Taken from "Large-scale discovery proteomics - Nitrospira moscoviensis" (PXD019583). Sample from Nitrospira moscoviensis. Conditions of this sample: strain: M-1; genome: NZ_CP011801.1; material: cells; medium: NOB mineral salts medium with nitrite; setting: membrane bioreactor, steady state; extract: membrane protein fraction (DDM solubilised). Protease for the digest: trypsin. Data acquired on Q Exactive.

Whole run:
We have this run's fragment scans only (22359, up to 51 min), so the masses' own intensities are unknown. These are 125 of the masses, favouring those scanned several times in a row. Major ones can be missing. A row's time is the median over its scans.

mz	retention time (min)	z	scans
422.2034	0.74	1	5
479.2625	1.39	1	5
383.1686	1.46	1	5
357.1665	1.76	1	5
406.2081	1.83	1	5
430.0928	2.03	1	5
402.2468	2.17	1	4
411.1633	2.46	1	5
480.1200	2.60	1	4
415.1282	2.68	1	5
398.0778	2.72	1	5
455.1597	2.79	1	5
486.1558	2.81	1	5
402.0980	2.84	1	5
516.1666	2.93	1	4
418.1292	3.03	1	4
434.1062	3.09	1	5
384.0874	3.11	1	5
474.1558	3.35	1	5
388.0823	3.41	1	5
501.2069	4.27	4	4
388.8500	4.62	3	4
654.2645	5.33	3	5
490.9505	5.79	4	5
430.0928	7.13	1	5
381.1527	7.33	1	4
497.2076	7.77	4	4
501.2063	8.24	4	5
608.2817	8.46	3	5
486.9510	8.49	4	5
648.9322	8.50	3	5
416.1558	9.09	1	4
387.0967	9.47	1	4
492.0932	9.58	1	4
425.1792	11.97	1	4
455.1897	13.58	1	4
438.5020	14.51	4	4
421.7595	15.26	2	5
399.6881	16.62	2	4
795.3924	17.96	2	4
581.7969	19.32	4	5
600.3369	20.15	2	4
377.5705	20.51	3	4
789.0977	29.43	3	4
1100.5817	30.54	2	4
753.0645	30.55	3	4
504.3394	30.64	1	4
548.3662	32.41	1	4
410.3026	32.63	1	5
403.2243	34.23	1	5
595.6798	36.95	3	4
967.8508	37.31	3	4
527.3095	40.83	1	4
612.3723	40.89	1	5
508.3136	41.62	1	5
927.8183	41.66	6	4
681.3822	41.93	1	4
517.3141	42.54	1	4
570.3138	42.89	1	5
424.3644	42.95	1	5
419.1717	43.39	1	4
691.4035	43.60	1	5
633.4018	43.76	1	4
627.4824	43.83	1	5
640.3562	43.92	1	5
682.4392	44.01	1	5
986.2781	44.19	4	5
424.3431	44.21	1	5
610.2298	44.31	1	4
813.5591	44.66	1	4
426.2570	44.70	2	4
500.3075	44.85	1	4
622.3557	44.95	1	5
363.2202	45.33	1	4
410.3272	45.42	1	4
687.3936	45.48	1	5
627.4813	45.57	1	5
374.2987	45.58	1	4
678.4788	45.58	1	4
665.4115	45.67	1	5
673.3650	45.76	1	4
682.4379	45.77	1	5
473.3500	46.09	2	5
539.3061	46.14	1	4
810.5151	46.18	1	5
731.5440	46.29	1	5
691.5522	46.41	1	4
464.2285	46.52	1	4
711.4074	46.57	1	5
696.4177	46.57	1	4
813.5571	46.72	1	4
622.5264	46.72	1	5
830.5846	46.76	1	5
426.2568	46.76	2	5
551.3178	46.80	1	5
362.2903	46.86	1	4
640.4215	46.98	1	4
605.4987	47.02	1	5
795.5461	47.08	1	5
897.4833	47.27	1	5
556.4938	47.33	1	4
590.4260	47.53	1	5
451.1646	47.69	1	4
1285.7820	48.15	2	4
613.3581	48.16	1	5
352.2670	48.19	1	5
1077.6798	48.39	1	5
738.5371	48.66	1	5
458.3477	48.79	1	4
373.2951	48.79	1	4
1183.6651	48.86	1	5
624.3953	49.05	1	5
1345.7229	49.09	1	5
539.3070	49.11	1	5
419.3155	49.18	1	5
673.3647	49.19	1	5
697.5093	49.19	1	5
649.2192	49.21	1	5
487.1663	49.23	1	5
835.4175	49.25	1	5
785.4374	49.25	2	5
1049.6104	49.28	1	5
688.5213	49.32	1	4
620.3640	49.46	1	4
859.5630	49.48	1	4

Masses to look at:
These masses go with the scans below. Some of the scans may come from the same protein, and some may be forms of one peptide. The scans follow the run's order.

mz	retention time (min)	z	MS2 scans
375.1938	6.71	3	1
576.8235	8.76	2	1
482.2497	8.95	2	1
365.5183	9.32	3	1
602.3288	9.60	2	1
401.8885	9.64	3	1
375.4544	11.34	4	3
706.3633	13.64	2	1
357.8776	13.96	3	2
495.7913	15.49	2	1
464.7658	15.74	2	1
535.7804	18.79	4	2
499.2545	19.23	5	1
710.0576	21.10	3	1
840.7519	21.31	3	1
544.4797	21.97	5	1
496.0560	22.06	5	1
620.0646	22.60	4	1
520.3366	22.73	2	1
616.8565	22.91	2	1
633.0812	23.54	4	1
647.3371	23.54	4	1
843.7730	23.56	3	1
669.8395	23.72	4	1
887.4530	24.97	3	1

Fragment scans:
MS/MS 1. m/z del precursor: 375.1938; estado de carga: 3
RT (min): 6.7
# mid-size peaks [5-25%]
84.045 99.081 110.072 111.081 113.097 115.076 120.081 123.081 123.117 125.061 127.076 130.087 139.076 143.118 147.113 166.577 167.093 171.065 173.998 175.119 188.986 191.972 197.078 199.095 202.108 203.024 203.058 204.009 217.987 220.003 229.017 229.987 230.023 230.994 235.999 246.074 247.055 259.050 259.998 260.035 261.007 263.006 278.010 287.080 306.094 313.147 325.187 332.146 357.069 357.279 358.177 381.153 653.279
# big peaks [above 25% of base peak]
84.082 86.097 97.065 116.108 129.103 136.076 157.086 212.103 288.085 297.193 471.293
Plausible peptides: not identified

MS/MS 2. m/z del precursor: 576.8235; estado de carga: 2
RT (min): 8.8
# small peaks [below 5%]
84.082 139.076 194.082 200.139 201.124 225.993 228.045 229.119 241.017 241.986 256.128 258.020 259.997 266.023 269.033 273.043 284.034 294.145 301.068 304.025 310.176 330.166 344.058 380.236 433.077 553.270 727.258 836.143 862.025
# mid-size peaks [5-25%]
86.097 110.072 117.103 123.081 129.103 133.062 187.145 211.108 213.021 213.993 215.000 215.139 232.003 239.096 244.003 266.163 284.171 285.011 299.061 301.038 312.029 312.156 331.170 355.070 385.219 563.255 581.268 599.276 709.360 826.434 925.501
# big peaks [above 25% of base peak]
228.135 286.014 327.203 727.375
Plausible peptides:
  VQVVPGTSTHK: 0.99
Protein: Uncharacterized protein (NITMOv2_3785, A0A0K2GGW2)
Peaks accounted for: [(84.082, "imm(K-NH3)"), (110.072, "imm(H)"), (129.103, "y1-H2O"), (200.139, "a2"), (211.108, "b2-NH3"), (228.135, "b2"), (256.128, "internal-PGT"), (266.163, "y2-H2O"), (284.171, "y2"), (310.176, "b3-NH3"), (327.203, "b3"), (385.219, "y3"), (581.268, "internal-PGTSTH"), (709.360, "y7-H2O"), (727.375, "y7"), (826.434, "y8"), (925.501, "y9")]

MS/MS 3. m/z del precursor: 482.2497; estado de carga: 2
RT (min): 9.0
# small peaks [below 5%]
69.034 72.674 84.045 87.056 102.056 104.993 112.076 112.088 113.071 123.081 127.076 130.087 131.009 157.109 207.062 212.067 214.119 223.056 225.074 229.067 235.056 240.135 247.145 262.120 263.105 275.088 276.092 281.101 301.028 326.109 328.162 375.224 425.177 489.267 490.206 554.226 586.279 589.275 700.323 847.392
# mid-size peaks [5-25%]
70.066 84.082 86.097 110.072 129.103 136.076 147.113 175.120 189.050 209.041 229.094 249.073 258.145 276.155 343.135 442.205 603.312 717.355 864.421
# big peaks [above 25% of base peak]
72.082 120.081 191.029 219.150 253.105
Plausible peptides:
  VFNNNVEK: 0.99
Protein: Small ribosomal subunit protein bS21 (rpsU, A0A0K2GJ41)
Peaks accounted for: [(72.082, "imm(V)"), (84.045, "imm(E-H2O)"), (84.082, "imm(K-NH3)"), (87.056, "imm(N)"), (102.056, "imm(E)"), (120.081, "imm(F)"), (129.103, "y1-H2O"), (130.087, "y1-NH3"), (147.113, "y1"), (214.119, "internal-NV"), (219.150, "a2"), (229.094, "internal-NN"), (247.145, "b2"), (258.145, "y2-H2O"), (262.120, "internal-FN"), (276.155, "y2"), (328.162, "internal-NNV"), (343.135, "internal-NNN"), (375.224, "y3"), (442.205, "internal-NNNV"), (489.267, "y4"), (490.206, "internal-FNNN"), (586.279, "y5-NH3"), (589.275, "b5"), (603.312, "y5"), (700.323, "y6-NH3"), (717.355, "y6"), (847.392, "y7-NH3"), (864.421, "y7")]

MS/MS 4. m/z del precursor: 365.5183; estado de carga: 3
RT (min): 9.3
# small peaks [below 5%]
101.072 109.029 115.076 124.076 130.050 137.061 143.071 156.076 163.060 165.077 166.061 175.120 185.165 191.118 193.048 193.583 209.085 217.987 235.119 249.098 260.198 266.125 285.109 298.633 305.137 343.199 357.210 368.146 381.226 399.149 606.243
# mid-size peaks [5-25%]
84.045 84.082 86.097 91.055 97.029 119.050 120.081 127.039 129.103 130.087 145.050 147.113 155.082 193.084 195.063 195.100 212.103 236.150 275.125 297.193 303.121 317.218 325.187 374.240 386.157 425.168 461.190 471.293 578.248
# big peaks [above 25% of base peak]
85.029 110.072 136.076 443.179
Plausible peptides:
  [+27.9949]-HHTGYPGGLK: 0.90
Protein: Large ribosomal subunit protein uL13 (rplM, A0A0K2GC42)
Peaks accounted for: [(84.082, "imm(K-NH3)"), (86.097, "imm(L/I)"), (110.072, "imm(H)"), (129.103, "y1-H2O"), (130.087, "y1-NH3"), (136.076, "imm(Y)"), (147.113, "y1"), (155.082, "internal-PG"), (166.061, "b1"), (193.583, "b3-H2O^2+"), (212.103, "internal-PGG"), (236.150, "y5^2+"), (260.198, "y2"), (275.125, "a2"), (285.109, "b2-H2O"), (303.121, "b2"), (317.218, "y3"), (325.187, "internal-PGGL"), (357.210, "y4-NH3"), (374.240, "y4"), (386.157, "b3-H2O"), (443.179, "b4-H2O"), (461.190, "b4"), (471.293, "y5"), (606.243, "b5-H2O")]

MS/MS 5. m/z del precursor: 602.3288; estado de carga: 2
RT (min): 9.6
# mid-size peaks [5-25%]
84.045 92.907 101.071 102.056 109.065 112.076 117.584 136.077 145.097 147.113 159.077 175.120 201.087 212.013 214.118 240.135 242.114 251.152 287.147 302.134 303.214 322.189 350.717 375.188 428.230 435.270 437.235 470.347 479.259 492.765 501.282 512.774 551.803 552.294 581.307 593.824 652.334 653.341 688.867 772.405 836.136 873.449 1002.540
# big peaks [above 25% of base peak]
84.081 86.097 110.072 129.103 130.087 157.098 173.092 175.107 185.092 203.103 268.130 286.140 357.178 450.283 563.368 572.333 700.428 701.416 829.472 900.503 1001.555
Plausible peptides:
  TTTAEHLFRK: 0.99
Protein: Large ribosomal subunit protein uL13 (rplM, A0A0K2GC42)
Peaks accounted for: [(84.045, "imm(E-H2O)"), (84.081, "imm(K-NH3)"), (86.097, "imm(L/I)"), (102.056, "imm(E)"), (110.072, "imm(H)"), (129.103, "y1-H2O"), (130.087, "y1-NH3"), (145.097, "internal-TA-CO"), (147.113, "y1"), (173.092, "internal-TA"), (175.107, "a2"), (185.092, "b2-H2O"), (201.087, "internal-AE"), (203.103, "b2"), (251.152, "internal-HL"), (286.140, "b3-H2O"), (302.134, "internal-TAE"), (303.214, "y2"), (350.717, "y5^2+"), (357.178, "b4-H2O"), (375.188, "b4"), (450.283, "y3"), (492.765, "y8-NH3^2+"), (501.282, "y8^2+"), (551.803, "y9^2+"), (563.368, "y4"), (700.428, "y5"), (829.472, "y6"), (900.503, "y7"), (1001.555, "y8")]

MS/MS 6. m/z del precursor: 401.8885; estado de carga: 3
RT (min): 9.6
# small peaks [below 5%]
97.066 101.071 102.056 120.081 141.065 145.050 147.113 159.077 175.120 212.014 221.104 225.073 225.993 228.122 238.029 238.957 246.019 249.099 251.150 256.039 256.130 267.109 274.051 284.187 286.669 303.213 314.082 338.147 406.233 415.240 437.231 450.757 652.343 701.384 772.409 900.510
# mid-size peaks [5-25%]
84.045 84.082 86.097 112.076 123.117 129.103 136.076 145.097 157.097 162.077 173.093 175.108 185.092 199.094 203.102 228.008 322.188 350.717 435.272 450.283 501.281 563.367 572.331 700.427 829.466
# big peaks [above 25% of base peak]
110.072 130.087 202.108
Same neutral mass as scan 5, at another charge and at about the same time. The peaks in common include that scan's y2, y3, y4, y5, y5^2+, y6, y7 and y8^2+.
Plausible peptides:
  TTTAEHLFRK: 0.99
Protein: Large ribosomal subunit protein uL13 (rplM, A0A0K2GC42)
Peaks accounted for: [(84.045, "imm(E-H2O)"), (84.082, "imm(K-NH3)"), (86.097, "imm(L/I)"), (102.056, "imm(E)"), (110.072, "imm(H)"), (120.081, "imm(F)"), (129.103, "y1-H2O"), (130.087, "y1-NH3"), (147.113, "y1"), (175.108, "a2"), (185.092, "b2-H2O"), (203.102, "b2"), (303.213, "y2"), (338.147, "internal-AEH"), (350.717, "y5^2+"), (406.233, "y6-H2O^2+"), (415.240, "y6^2+"), (450.283, "y3"), (450.757, "y7^2+"), (501.281, "y8^2+"), (563.367, "y4"), (700.427, "y5"), (829.466, "y6"), (900.510, "y7")]

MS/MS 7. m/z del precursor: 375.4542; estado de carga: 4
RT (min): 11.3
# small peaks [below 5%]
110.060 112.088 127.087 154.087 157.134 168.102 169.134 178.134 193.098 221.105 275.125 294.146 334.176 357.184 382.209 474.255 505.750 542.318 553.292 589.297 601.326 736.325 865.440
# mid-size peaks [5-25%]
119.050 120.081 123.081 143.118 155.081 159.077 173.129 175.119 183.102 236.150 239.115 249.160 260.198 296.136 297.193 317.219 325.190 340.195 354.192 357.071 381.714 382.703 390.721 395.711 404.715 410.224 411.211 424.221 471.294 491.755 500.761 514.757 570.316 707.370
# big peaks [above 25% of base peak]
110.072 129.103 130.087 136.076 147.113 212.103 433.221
Compared with scan 4, this peptide measures about 404.25 Da heavier. Recurring here: scan 4's y1, y2, y3, y5 and y5^2+. Moved by the same mass: that scan's b1 to 570.316 (b4 here), b2 to 707.370 (b5 here), b4 to 865.440 (b7 here).
Plausible peptides:
  LYRHHTGYPGGLK: 0.99
Protein: Large ribosomal subunit protein uL13 (rplM, A0A0K2GC42)
Peaks accounted for: [(110.072, "imm(H)"), (112.088, "imm(R-NH3)"), (127.087, "internal-PG-CO"), (129.103, "y1-H2O"), (130.087, "y1-NH3"), (136.076, "imm(Y)"), (147.113, "y1"), (155.081, "internal-PG"), (159.077, "internal-TG"), (212.103, "internal-PGG"), (221.105, "internal-HT-H2O"), (236.150, "y5^2+"), (239.115, "internal-HT"), (249.160, "a2"), (260.198, "y2"), (275.125, "internal-HH"), (296.136, "internal-HTG"), (317.219, "y3"), (325.190, "internal-PGGL"), (354.192, "b5^2+"), (395.711, "b6-H2O^2+"), (404.715, "b6^2+"), (424.221, "b7-H2O^2+"), (433.221, "b7^2+"), (471.294, "y5"), (505.750, "b8-H2O^2+"), (514.757, "b8^2+"), (542.318, "a4"), (553.292, "b4-NH3"), (570.316, "b4"), (707.370, "b5"), (865.440, "b7")]

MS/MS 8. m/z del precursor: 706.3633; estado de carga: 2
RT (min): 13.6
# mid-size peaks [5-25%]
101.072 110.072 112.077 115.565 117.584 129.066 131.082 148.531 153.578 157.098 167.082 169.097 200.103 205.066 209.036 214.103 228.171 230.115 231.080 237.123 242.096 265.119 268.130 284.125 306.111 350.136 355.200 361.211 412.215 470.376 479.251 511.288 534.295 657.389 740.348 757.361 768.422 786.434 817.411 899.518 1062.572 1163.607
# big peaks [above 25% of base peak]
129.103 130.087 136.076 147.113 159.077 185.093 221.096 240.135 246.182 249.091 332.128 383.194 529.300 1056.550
Plausible peptides:
  M[+15.9949]TTYLEKPADVK: 0.99
Protein: Large ribosomal subunit protein uL13 (rplM, A0A0K2GC42)
Peaks accounted for: [(129.103, "y1-H2O"), (130.087, "y1-NH3"), (136.076, "imm(Y)"), (147.113, "y1"), (169.097, "internal-PA"), (185.093, "b2-CH4SO"), (221.096, "a2"), (228.171, "y2-H2O"), (231.080, "b2-H2O"), (237.123, "internal-TY-CO"), (246.182, "y2"), (249.091, "b2"), (265.119, "internal-TY"), (284.125, "internal-PAD"), (332.128, "b3-H2O"), (350.136, "b3"), (355.200, "internal-EKP"), (361.211, "y3"), (383.194, "internal-PADV"), (479.251, "internal-TTYL"), (511.288, "y5-H2O"), (529.300, "y5"), (534.295, "internal-YLEK"), (657.389, "y6"), (768.422, "y7-H2O"), (786.434, "y7"), (899.518, "y8"), (1062.572, "y9")]

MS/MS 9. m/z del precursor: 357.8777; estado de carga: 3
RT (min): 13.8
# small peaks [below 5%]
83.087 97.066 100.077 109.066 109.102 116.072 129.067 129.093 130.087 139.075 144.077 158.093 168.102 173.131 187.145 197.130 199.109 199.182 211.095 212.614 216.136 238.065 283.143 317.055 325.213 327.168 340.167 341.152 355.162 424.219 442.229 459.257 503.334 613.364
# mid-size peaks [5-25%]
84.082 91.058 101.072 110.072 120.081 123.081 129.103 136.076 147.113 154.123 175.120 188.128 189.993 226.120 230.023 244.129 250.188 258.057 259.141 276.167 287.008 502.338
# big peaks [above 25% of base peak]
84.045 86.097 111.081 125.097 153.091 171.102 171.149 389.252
Plausible peptides:
  KDPTQLLTR: 0.99
Protein: Large ribosomal subunit protein uL13 (rplM, A0A0K2GC42)
Peaks accounted for: [(84.045, "imm(Q-NH3)"), (84.082, "imm(K-NH3)"), (86.097, "imm(L/I)"), (101.072, "imm(Q)"), (158.093, "y1-NH3"), (175.120, "y1"), (212.614, "b4-H2O^2+"), (216.136, "a2"), (226.120, "b2-H2O"), (244.129, "b2"), (259.141, "y2-NH3"), (276.167, "y2"), (327.168, "internal-PTQ"), (389.252, "y3"), (424.219, "b4-H2O"), (442.229, "b4"), (502.338, "y4"), (613.364, "y5-NH3")]

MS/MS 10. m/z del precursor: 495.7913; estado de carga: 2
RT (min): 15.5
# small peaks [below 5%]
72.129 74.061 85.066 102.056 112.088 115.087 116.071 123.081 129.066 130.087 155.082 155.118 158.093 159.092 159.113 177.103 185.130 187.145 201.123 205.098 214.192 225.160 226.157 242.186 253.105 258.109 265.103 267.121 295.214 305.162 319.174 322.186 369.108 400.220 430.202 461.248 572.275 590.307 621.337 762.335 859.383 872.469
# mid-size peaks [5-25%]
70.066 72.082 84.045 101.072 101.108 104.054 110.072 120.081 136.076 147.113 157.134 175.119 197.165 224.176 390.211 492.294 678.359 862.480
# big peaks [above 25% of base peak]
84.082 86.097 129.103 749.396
Plausible peptides:
  KLAGEGLFR: 0.99
Protein: Small ribosomal subunit protein bS21 (rpsU, A0A0K2GJ41)
Peaks accounted for: [(84.045, "imm(E-H2O)"), (84.082, "imm(K-NH3)"), (86.097, "imm(L/I)"), (101.108, "a1"), (102.056, "imm(E)"), (112.088, "imm(R-NH3)"), (120.081, "imm(F)"), (158.093, "y1-NH3"), (175.119, "y1"), (214.192, "a2"), (224.176, "b2-H2O"), (225.160, "b2-NH3"), (242.186, "b2"), (258.109, "internal-AGE"), (295.214, "b3-H2O"), (305.162, "y2-NH3"), (322.186, "y2"), (400.220, "b8-NH3^2+"), (492.294, "y4"), (621.337, "y5"), (678.359, "y6"), (749.396, "y7"), (862.480, "y8")]

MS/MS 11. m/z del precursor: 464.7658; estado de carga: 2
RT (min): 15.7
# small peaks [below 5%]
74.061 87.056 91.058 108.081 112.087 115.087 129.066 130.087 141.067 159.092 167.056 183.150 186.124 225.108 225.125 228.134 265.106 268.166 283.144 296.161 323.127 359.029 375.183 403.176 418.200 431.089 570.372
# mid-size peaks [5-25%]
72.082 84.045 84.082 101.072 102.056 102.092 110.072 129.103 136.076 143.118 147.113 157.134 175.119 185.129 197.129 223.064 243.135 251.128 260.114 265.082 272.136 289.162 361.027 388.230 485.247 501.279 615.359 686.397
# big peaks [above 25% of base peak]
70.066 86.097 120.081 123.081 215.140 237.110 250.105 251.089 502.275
Plausible peptides:
  ELALNVNR: 0.99
Protein: Uncharacterized protein (NITMOv2_3785, A0A0K2GGW2)
Peaks accounted for: [(72.082, "imm(V)"), (84.045, "imm(E-H2O)"), (86.097, "imm(L/I)"), (87.056, "imm(N)"), (102.056, "a1"), (112.087, "imm(R-NH3)"), (175.119, "y1"), (215.140, "a2"), (225.125, "b2-H2O"), (243.135, "b2"), (272.136, "y2-NH3"), (289.162, "y2"), (296.161, "b3-H2O"), (388.230, "y3"), (485.247, "y4-NH3"), (502.275, "y4"), (615.359, "y5"), (686.397, "y6")]

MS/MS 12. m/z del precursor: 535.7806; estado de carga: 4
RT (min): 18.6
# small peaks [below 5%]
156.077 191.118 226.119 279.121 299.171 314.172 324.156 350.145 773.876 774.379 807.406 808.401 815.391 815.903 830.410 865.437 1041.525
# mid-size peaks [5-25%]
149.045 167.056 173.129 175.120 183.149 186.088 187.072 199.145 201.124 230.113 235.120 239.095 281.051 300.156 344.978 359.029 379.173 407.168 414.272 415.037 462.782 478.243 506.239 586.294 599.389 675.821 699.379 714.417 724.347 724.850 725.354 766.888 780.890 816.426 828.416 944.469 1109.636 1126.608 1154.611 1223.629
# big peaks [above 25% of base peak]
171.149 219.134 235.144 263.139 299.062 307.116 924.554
Plausible peptides:
  VYVGPDHPHQAQRPEPISL: 0.60
  something unlisted: 0.40
Protein: Large ribosomal subunit protein uL13 (rplM, A0A0K2GC42), if the peptide is right
Peaks accounted for: [(201.124, "y2-H2O"), (219.134, "y2"), (235.144, "a2"), (263.139, "b2"), (324.156, "internal-PEP"), (350.145, "internal-PDH"), (407.168, "internal-GPDH"), (865.437, "b8")]

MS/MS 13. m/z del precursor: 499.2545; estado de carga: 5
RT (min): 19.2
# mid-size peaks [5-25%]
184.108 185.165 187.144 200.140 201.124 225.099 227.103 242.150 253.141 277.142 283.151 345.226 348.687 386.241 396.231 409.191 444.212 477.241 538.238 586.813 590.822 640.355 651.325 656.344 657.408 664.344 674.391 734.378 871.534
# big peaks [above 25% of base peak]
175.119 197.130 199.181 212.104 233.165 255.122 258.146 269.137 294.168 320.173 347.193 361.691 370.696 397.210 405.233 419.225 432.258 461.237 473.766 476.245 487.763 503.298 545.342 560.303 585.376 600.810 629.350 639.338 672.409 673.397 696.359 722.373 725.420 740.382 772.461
Plausible peptides:
  HRPTFTPNVDM[+15.9949]GDHVVIVNAEK: 0.99
Protein: Large ribosomal subunit protein uL13 (rplM, A0A0K2GC42)
Peaks accounted for: [(258.146, "y2-H2O"), (277.142, "b2-NH3"), (294.168, "b2"), (320.173, "b5^2+"), (347.193, "y3"), (361.691, "b6-H2O^2+"), (370.696, "b6^2+"), (419.225, "b7^2+"), (444.212, "y4-NH3"), (461.237, "y4"), (476.245, "b8^2+"), (560.303, "y5"), (590.822, "y11^2+"), (639.338, "b5"), (664.344, "y12^2+"), (673.397, "y6"), (722.373, "b6-H2O"), (740.382, "b6"), (772.461, "y7"), (871.534, "y8")]

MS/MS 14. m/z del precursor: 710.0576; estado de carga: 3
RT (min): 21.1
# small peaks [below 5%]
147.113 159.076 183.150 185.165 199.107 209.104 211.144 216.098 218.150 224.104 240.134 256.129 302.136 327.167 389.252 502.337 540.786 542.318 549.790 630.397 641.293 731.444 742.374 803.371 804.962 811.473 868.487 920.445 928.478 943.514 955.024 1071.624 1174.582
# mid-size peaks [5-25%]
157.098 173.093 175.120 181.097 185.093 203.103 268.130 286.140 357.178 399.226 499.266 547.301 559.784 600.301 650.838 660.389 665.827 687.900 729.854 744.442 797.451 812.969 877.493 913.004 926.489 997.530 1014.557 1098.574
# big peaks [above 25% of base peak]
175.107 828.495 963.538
Against scan 6, this peptide measures about 924.51 Da heavier. Shared peaks include that scan's b2. Moved by the same mass, divided by the ion's charge: that scan's y1 to 1071.624 (y9 here), y5^2+ to 812.969 (y13^2+ here), y6^2+ to 877.493 (y14^2+ here), y7^2+ to 913.004 (y15^2+ here), y8^2+ to 963.538 (y16^2+ here).
Plausible peptides:
  TTTAEHLFRKDPTQLLTR: 0.99
Protein: Large ribosomal subunit protein uL13 (rplM, A0A0K2GC42)
Peaks accounted for: [(173.093, "internal-TA"), (175.107, "a2"), (175.120, "y1"), (181.097, "internal-PT-H2O"), (185.093, "b2-H2O"), (199.107, "internal-PT"), (203.103, "b2"), (286.140, "b3-H2O"), (302.136, "internal-TAE"), (327.167, "internal-PTQ"), (357.178, "b4-H2O"), (389.252, "y3"), (502.337, "y4"), (547.301, "internal-FRKD"), (630.397, "y5"), (641.293, "b6"), (650.838, "b11^2+"), (687.900, "y11^2+"), (731.444, "y6"), (744.442, "y12^2+"), (811.473, "y7-NH3"), (812.969, "y13^2+"), (828.495, "y7"), (868.487, "y14-H2O^2+"), (877.493, "y14^2+"), (913.004, "y15^2+"), (926.489, "y8-NH3"), (943.514, "y8"), (955.024, "y16-NH3^2+"), (963.538, "y16^2+"), (1071.624, "y9")]

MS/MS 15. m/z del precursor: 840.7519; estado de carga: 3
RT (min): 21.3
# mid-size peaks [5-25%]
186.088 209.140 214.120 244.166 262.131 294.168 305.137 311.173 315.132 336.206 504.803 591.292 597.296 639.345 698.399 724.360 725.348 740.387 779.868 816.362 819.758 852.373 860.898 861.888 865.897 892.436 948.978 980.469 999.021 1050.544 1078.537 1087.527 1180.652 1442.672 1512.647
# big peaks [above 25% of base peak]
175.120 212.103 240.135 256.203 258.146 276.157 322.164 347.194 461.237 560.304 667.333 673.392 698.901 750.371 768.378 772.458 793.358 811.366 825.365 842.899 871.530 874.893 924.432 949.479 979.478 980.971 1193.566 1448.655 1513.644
Against scan 13, the neutral mass is about 28.00 Da heavier. Shared peaks include scan 13's y3, y4, y5, y6, y7 and y8. Moved by the same mass: that scan's b2 to 322.164, b5 to 667.333, b6 to 768.378.
Plausible peptides:
  [+27.9949]-HRPTFTPNVDM[+15.9949]GDHVVIVNAEK: 0.60
  something unlisted: 0.40
Protein: Large ribosomal subunit protein uL13 (rplM, A0A0K2GC42), if the peptide is right
Peaks accounted for: [(186.088, "internal-NA"), (212.103, "internal-PN"), (214.120, "internal-NV"), (258.146, "y2-H2O"), (276.157, "y2"), (294.168, "a2"), (305.137, "b2-NH3"), (311.173, "internal-PNV"), (315.132, "internal-NAE"), (322.164, "b2"), (336.206, "internal-HVV"), (347.194, "y3"), (461.237, "y4"), (504.803, "y9^2+"), (560.304, "y5"), (597.296, "b10^2+"), (667.333, "b5"), (673.392, "y6"), (740.387, "a6"), (750.371, "b6-H2O"), (768.378, "b6"), (772.458, "y7"), (816.362, "b14-H2O^2+"), (825.365, "b14^2+"), (865.897, "b15-H2O^2+"), (871.530, "y8"), (874.893, "b15^2+"), (924.432, "b16^2+"), (979.478, "b8"), (980.971, "b17^2+"), (1050.544, "a9"), (1078.537, "b9"), (1087.527, "b19^2+"), (1180.652, "y11"), (1193.566, "b10"), (1442.672, "y13"), (1448.655, "b13-CH4SO"), (1512.647, "b13"), (1513.644, "b13 13C")]

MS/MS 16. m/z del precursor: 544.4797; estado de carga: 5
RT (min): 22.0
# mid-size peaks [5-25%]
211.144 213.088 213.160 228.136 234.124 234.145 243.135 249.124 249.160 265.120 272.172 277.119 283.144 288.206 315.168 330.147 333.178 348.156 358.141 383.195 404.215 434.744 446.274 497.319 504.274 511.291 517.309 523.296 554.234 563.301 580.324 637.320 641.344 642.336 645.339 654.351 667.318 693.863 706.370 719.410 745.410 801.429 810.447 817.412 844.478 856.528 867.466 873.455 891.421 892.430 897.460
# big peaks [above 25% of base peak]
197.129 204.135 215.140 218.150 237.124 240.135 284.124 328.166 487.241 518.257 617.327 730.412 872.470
Plausible peptides:
  [+42.0106]-M[+15.9949]TTYLEKPADVKETWHLVNAEGK: 0.70
  M[+15.9949]TTYLEK[+42.0106]PADVKETWHLVNAEGK: 0.15
The doubt is over which residue is modified.
Protein: Large ribosomal subunit protein uL13 (rplM, A0A0K2GC42)
Peaks accounted for (first sequence): [(204.135, "y2"), (284.124, "internal-PAD"), (315.168, "y3-H2O"), (333.178, "y3"), (383.195, "internal-PADV"), (404.215, "y4"), (504.274, "y13^3+"), (511.291, "internal-PADVK"), (518.257, "y5"), (554.234, "internal-ETWH"), (617.327, "y6"), (641.344, "y17^3+"), (706.370, "y12^2+"), (730.412, "y7"), (867.466, "y8"), (897.460, "y16^2+")]

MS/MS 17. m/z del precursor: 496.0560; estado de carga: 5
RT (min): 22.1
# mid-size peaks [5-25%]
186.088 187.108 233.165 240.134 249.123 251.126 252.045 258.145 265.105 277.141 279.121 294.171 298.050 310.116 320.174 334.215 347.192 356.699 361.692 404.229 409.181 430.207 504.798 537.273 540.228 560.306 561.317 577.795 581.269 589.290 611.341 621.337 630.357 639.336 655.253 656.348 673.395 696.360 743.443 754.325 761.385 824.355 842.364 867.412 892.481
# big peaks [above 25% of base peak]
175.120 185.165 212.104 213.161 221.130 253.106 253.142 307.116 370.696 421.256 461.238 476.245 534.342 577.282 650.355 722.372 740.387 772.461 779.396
Relative to scan 13, this peptide measures about 15.99 Da lighter. Recurring here: that scan's b6, b6^2+, b8^2+, y3, y4, y5, y6 and y7. Moved by the same mass, divided by the ion's charge: scan 13's y12^2+ to 656.348.
Plausible peptides:
  HRPTFTPNVDMGDHVVIVNAEK: 0.99
Protein: Large ribosomal subunit protein uL13 (rplM, A0A0K2GC42)
Peaks accounted for: [(187.108, "b3-H2O^2+"), (258.145, "y2-H2O"), (277.141, "b2-NH3"), (294.171, "b2"), (310.116, "internal-GDH"), (320.174, "b5^2+"), (347.192, "y3"), (361.692, "b6-H2O^2+"), (370.696, "b6^2+"), (461.238, "y4"), (476.245, "b8^2+"), (504.798, "y9^2+"), (560.306, "y5"), (611.341, "a5"), (639.336, "b5"), (656.348, "y12^2+"), (673.395, "y6"), (722.372, "b6-H2O"), (740.387, "b6"), (772.461, "y7")]

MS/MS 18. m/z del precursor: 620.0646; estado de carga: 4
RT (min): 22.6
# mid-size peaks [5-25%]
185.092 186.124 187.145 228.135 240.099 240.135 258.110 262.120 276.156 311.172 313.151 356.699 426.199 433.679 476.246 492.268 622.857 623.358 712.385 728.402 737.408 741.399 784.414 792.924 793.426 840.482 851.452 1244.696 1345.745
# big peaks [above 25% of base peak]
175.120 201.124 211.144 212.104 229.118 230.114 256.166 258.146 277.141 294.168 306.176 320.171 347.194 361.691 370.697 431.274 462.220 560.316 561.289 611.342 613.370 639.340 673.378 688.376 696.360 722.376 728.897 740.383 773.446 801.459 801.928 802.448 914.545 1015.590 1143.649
Relative to scan 17, the neutral mass is about 0.99 Da heavier. Shared peaks include scan 17's b2, b5, b5^2+, b6, b6^2+, b8^2+ and y3. Shifted by that mass: scan 17's y4 to 462.220, y5 to 561.289, y7 to 773.446.
Plausible peptides:
  HRPTFTPNVDMGDHVVIVN[+0.9840]AEK: 0.90
Protein: Large ribosomal subunit protein uL13 (rplM, A0A0K2GC42)
Peaks accounted for: [(258.146, "y2-H2O"), (276.156, "y2"), (277.141, "b2-NH3"), (294.168, "b2"), (311.172, "b5-H2O^2+"), (313.151, "internal-TPN"), (320.171, "b5^2+"), (347.194, "y3"), (361.691, "b6-H2O^2+"), (370.697, "b6^2+"), (426.199, "internal-PNVD"), (462.220, "y4"), (476.246, "b8^2+"), (492.268, "b4"), (561.289, "y5"), (611.342, "a5"), (639.340, "b5"), (722.376, "b6-H2O"), (740.383, "b6"), (773.446, "y7")]

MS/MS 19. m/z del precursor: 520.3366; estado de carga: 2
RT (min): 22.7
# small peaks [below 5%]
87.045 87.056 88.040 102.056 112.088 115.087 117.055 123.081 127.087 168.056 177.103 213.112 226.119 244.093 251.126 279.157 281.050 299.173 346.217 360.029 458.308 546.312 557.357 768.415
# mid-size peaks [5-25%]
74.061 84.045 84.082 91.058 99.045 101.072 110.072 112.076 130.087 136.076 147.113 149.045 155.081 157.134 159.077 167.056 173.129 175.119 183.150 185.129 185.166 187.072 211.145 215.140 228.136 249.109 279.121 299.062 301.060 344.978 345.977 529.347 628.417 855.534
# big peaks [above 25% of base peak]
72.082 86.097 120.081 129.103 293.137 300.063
Plausible peptides:
  LAAK[+27.9949]VAGILR: 0.65
  [+27.9949]-LAAKVAGILR: 0.05
  something unlisted: 0.30
The doubt is over which residue is modified.
Protein: Large ribosomal subunit protein uL13 (rplM, A0A0K2GC42), if the peptide is right
Peaks accounted for (first sequence): [(72.082, "imm(V)"), (86.097, "imm(L/I)"), (112.088, "imm(R-NH3)"), (157.134, "a2"), (175.119, "y1"), (185.129, "b2"), (228.136, "internal-VAG"), (299.173, "internal-AAK[+27.9949]"), (458.308, "y4"), (529.347, "y5"), (628.417, "y6")]

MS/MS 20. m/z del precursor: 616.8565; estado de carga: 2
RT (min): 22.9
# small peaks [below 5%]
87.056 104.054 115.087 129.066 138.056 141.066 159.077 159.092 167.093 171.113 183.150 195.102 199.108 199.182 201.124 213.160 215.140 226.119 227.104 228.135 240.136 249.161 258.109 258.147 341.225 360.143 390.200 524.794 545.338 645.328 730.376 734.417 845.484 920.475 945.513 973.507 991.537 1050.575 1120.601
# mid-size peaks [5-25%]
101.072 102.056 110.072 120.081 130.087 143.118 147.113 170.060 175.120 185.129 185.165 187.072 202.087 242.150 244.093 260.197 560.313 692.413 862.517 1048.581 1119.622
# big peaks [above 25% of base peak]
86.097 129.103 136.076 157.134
Plausible peptides:
  LAGEGLFRELK: 0.99
Protein: Small ribosomal subunit protein bS21 (rpsU, A0A0K2GJ41)
Peaks accounted for: [(86.097, "imm(L/I)"), (101.072, "internal-AG-CO"), (102.056, "imm(E)"), (120.081, "imm(F)"), (129.066, "internal-AG"), (129.103, "y1-H2O"), (130.087, "y1-NH3"), (143.118, "internal-GL-CO"), (147.113, "y1"), (157.134, "a2"), (159.077, "internal-GE-CO"), (171.113, "internal-GL"), (185.129, "b2"), (187.072, "internal-GE"), (242.150, "b3"), (244.093, "internal-GEG"), (258.109, "internal-AGE"), (260.197, "y2"), (524.794, "y9^2+"), (545.338, "y4"), (560.313, "y10^2+"), (692.413, "y5"), (845.484, "y7-NH3"), (862.517, "y7"), (945.513, "a9"), (973.507, "b9"), (1048.581, "y9"), (1119.622, "y10")]

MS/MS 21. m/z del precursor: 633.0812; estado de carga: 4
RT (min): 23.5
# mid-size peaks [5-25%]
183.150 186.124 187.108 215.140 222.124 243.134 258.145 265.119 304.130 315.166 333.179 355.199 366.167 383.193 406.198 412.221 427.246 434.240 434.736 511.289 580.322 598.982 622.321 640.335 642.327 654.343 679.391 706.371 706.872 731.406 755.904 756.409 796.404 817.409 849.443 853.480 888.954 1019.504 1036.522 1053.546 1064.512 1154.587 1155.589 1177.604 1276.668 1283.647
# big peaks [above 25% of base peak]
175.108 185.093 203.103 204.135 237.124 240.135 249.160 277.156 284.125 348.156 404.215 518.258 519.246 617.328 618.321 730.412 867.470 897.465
Plausible peptides:
  TTYLEKPADVKETWHLVNAEGK: 0.99
Protein: Large ribosomal subunit protein uL13 (rplM, A0A0K2GC42)
Peaks accounted for: [(175.108, "a2"), (185.093, "b2-H2O"), (186.124, "y2-H2O"), (187.108, "y2-NH3"), (203.103, "b2"), (204.135, "y2"), (215.140, "internal-LE-CO"), (237.124, "internal-TY-CO"), (240.135, "internal-EK-H2O"), (243.134, "internal-LE"), (249.160, "internal-YL-CO"), (258.145, "internal-EK"), (265.119, "internal-TY"), (277.156, "internal-YL"), (284.125, "internal-PAD"), (315.166, "y3-H2O"), (333.179, "y3"), (348.156, "b3-H2O"), (355.199, "internal-EKP"), (366.167, "b3"), (383.193, "internal-PADV"), (404.215, "y4"), (406.198, "internal-YLE"), (412.221, "internal-KPAD"), (434.240, "y8^2+"), (511.289, "internal-PADVK"), (518.258, "y5"), (617.328, "y6"), (640.335, "internal-PADVKE"), (642.327, "y11^2+"), (706.371, "y12^2+"), (706.872, "y12^2+ 13C"), (730.412, "y7"), (755.904, "y13^2+"), (756.409, "y13^2+ 13C"), (867.470, "y8"), (888.954, "y16-NH3^2+"), (897.465, "y16^2+"), (1019.504, "b9"), (1036.522, "y9-NH3"), (1053.546, "y9"), (1154.587, "y10"), (1155.589, "y20-NH3^2+"), (1283.647, "y11")]

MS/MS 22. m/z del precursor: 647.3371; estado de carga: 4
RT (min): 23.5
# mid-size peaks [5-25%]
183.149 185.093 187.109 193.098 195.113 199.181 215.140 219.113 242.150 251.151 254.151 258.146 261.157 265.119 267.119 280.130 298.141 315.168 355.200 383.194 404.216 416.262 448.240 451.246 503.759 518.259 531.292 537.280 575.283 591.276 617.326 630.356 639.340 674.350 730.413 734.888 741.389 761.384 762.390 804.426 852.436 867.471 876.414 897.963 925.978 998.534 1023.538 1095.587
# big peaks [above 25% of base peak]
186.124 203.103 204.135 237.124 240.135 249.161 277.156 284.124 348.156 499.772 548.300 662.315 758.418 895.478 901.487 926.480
Plausible peptides:
  TTYLEKPADVK[+57.0215]ETWHLVNAEGK: 0.25
  TTYLEKPADVKE[+57.0215]TWHLVNAEGK: 0.05
  something unlisted: 0.70
The doubt is over which residue is modified.
Protein: Large ribosomal subunit protein uL13 (rplM, A0A0K2GC42), if the peptide is right
Peaks accounted for (first sequence): [(185.093, "b2-H2O"), (186.124, "y2-H2O"), (187.109, "y2-NH3"), (203.103, "b2"), (204.135, "y2"), (284.124, "internal-PAD"), (315.168, "y3-H2O"), (348.156, "b3-H2O"), (355.200, "internal-EKP"), (383.194, "internal-PADV"), (404.216, "y4"), (518.259, "y5"), (617.326, "y6"), (730.413, "y7"), (734.888, "y12^2+"), (867.471, "y8"), (925.978, "y16^2+"), (926.480, "y16^2+ 13C")]

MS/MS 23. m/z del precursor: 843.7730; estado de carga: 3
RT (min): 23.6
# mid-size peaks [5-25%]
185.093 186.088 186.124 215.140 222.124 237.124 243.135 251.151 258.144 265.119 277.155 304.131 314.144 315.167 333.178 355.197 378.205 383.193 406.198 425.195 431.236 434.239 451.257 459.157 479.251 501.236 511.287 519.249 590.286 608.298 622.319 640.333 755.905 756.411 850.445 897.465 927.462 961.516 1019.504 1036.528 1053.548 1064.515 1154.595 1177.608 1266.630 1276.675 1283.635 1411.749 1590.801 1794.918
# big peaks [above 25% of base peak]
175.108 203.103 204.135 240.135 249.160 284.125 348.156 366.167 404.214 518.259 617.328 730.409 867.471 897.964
Same neutral mass as scan 21, in a different charge state and at about the same time. The peaks in common include scan 21's y7, y8, y8^2+, y9, y10, y11, y13^2+ and y16^2+.
Plausible peptides:
  TTYLEKPADVKETWHLVNAEGK: 0.99
Protein: Large ribosomal subunit protein uL13 (rplM, A0A0K2GC42)
Peaks accounted for: [(175.108, "a2"), (185.093, "b2-H2O"), (186.088, "internal-NA"), (186.124, "y2-H2O"), (203.103, "b2"), (204.135, "y2"), (215.140, "internal-LE-CO"), (237.124, "internal-TY-CO"), (240.135, "internal-EK-H2O"), (243.135, "internal-LE"), (249.160, "internal-YL-CO"), (251.151, "internal-HL"), (258.144, "internal-EK"), (265.119, "internal-TY"), (277.155, "internal-YL"), (284.125, "internal-PAD"), (315.167, "y3-H2O"), (333.178, "y3"), (348.156, "b3-H2O"), (355.197, "internal-EKP"), (366.167, "b3"), (378.205, "internal-TYL"), (383.193, "internal-PADV"), (404.214, "y4"), (406.198, "internal-YLE"), (425.195, "internal-TWH"), (434.239, "y8^2+"), (451.257, "a4"), (479.251, "b4"), (501.236, "y5-NH3"), (511.287, "internal-PADVK"), (518.259, "y5"), (590.286, "b5-H2O"), (608.298, "b5"), (617.328, "y6"), (640.333, "internal-PADVKE"), (730.409, "y7"), (755.905, "y13^2+"), (756.411, "y13^2+ 13C"), (850.445, "y8-NH3"), (867.471, "y8"), (897.465, "y16^2+"), (897.964, "y16^2+ 13C"), (961.516, "y17^2+"), (1019.504, "b9"), (1036.528, "y9-NH3"), (1053.548, "y9"), (1154.595, "y10"), (1283.635, "y11"), (1411.749, "y12")]

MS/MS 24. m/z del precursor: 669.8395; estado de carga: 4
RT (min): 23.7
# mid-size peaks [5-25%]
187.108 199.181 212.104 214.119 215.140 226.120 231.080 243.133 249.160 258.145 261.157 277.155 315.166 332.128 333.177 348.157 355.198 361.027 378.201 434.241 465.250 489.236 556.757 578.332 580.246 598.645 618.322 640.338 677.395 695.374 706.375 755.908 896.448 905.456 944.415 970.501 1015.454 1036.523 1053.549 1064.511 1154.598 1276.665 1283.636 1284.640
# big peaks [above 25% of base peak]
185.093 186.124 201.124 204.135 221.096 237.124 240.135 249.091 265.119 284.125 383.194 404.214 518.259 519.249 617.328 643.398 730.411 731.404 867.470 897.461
Compared with scan 23, this peptide measures about 147.03 Da heavier. Recurring here: scan 23's y7, y8, y8^2+, y9, y10, y11, y13^2+ and y16^2+.
Plausible peptides:
  M[+15.9949]TTYLEKPADVKETWHLVNAEGK: 0.99
Protein: Large ribosomal subunit protein uL13 (rplM, A0A0K2GC42)
Peaks accounted for: [(185.093, "b2-CH4SO"), (186.124, "y2-H2O"), (187.108, "y2-NH3"), (204.135, "y2"), (214.119, "internal-VN"), (215.140, "internal-LE-CO"), (221.096, "a2"), (231.080, "b2-H2O"), (237.124, "internal-TY-CO"), (240.135, "internal-EK-H2O"), (243.133, "internal-LE"), (249.091, "b2"), (249.160, "internal-YL-CO"), (258.145, "internal-EK"), (265.119, "internal-TY"), (277.155, "internal-YL"), (284.125, "internal-PAD"), (315.166, "y3-H2O"), (332.128, "b3-H2O"), (333.177, "y3"), (355.198, "internal-EKP"), (378.201, "internal-TYL"), (383.194, "internal-PADV"), (404.214, "y4"), (434.241, "y8^2+"), (518.259, "y5"), (598.645, "y16^3+"), (617.328, "y6"), (706.375, "y12^2+"), (730.411, "y7"), (755.908, "y13^2+"), (867.470, "y8"), (897.461, "y16^2+"), (1036.523, "y9-NH3"), (1053.549, "y9"), (1154.598, "y10"), (1283.636, "y11"), (1284.640, "y11 13C")]

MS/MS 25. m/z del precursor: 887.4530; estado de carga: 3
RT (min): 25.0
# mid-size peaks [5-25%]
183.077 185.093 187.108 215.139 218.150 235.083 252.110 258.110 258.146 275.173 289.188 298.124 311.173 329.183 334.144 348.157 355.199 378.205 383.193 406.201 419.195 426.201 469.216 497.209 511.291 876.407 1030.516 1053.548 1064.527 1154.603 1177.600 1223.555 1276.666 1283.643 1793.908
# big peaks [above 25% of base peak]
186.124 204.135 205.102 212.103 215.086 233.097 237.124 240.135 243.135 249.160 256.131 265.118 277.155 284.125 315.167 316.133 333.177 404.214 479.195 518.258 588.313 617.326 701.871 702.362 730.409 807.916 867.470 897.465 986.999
Compared with scan 24, this peptide measures about 15.99 Da lighter. Shared peaks include that scan's y5, y6, y7, y8, y9, y10, y11 and y16^2+. Moved by the same mass: scan 24's b2 to 233.097.
Plausible peptides:
  MTTYLEKPADVKETWHLVNAEGK: 0.99
Protein: Large ribosomal subunit protein uL13 (rplM, A0A0K2GC42)
Peaks accounted for: [(186.124, "y2-H2O"), (187.108, "y2-NH3"), (204.135, "y2"), (205.102, "a2"), (215.086, "b2-H2O"), (233.097, "b2"), (258.110, "internal-AEG"), (284.125, "internal-PAD"), (315.167, "y3-H2O"), (316.133, "b3-H2O"), (333.177, "y3"), (334.144, "b3"), (355.199, "internal-EKP"), (378.205, "internal-TYL"), (383.193, "internal-PADV"), (404.214, "y4"), (406.201, "internal-YLE"), (469.216, "a4"), (479.195, "b4-H2O"), (497.209, "b4"), (511.291, "internal-PADVK"), (518.258, "y5"), (617.326, "y6"), (730.409, "y7"), (867.470, "y8"), (897.465, "y16^2+"), (1053.548, "y9"), (1154.603, "y10"), (1283.643, "y11")]

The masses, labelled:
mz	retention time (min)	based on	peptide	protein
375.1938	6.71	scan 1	unlabelled	-
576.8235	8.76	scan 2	VQVVPGTSTHK	Uncharacterized protein (A0A0K2GGW2)
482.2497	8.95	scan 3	VFNNNVEK	rpsU
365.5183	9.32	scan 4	[+27.9949]-HHTGYPGGLK	rplM
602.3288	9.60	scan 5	TTTAEHLFRK	rplM
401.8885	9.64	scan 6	TTTAEHLFRK	rplM
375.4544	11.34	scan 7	LYRHHTGYPGGLK	rplM
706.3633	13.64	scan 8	M[+15.9949]TTYLEKPADVK	rplM
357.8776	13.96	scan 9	KDPTQLLTR	rplM
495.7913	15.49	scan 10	KLAGEGLFR	rpsU
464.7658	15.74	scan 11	ELALNVNR	Uncharacterized protein (A0A0K2GGW2)
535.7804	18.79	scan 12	VYVGPDHPHQAQRPEPISL (uncertain)	rplM, if the peptide is right
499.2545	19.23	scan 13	HRPTFTPNVDM[+15.9949]GDHVVIVNAEK	rplM
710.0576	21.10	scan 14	TTTAEHLFRKDPTQLLTR	rplM
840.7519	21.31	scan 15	[+27.9949]-HRPTFTPNVDM[+15.9949]GDHVVIVNAEK (uncertain)	rplM, if the peptide is right
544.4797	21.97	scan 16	[+42.0106]-M[+15.9949]TTYLEKPADVKETWHLVNAEGK (site uncertain)	rplM
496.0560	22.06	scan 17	HRPTFTPNVDMGDHVVIVNAEK	rplM
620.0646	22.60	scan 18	HRPTFTPNVDMGDHVVIVN[+0.9840]AEK	rplM
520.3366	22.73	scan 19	LAAK[+27.9949]VAGILR (uncertain)	rplM, if the peptide is right
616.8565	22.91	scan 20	LAGEGLFRELK	rpsU
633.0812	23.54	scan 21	TTYLEKPADVKETWHLVNAEGK	rplM
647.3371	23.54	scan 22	TTYLEKPADVK[+57.0215]ETWHLVNAEGK (only a guess)	rplM, if the peptide is right
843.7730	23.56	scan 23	TTYLEKPADVKETWHLVNAEGK	rplM
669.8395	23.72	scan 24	M[+15.9949]TTYLEKPADVKETWHLVNAEGK	rplM
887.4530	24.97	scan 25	MTTYLEKPADVKETWHLVNAEGK	rplM

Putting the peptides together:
- Scans 2 and 11: 2 peptides of Uncharacterized protein (NITMOv2_3785, A0A0K2GGW2). These scans cover residues 22-29 and 50-60 of its 90 residues.
- Scans 3, 10 and 20: 3 peptides of Small ribosomal subunit protein bS21 (rpsU, A0A0K2GJ41). These scans cover residues 5-12 and 20-31 of its 64 residues.
- Scans 4, 5, 6, 7, 8, 9, 13, 14, 16, 17, 18, 21, 23, 24 and 25: 9 peptides of Large ribosomal subunit protein uL13 (rplM, A0A0K2GC42). These scans cover residues 1-23, 40-61 and 73-103 of its 142 residues. Scans 12, 15, 19 and 22 may belong here too.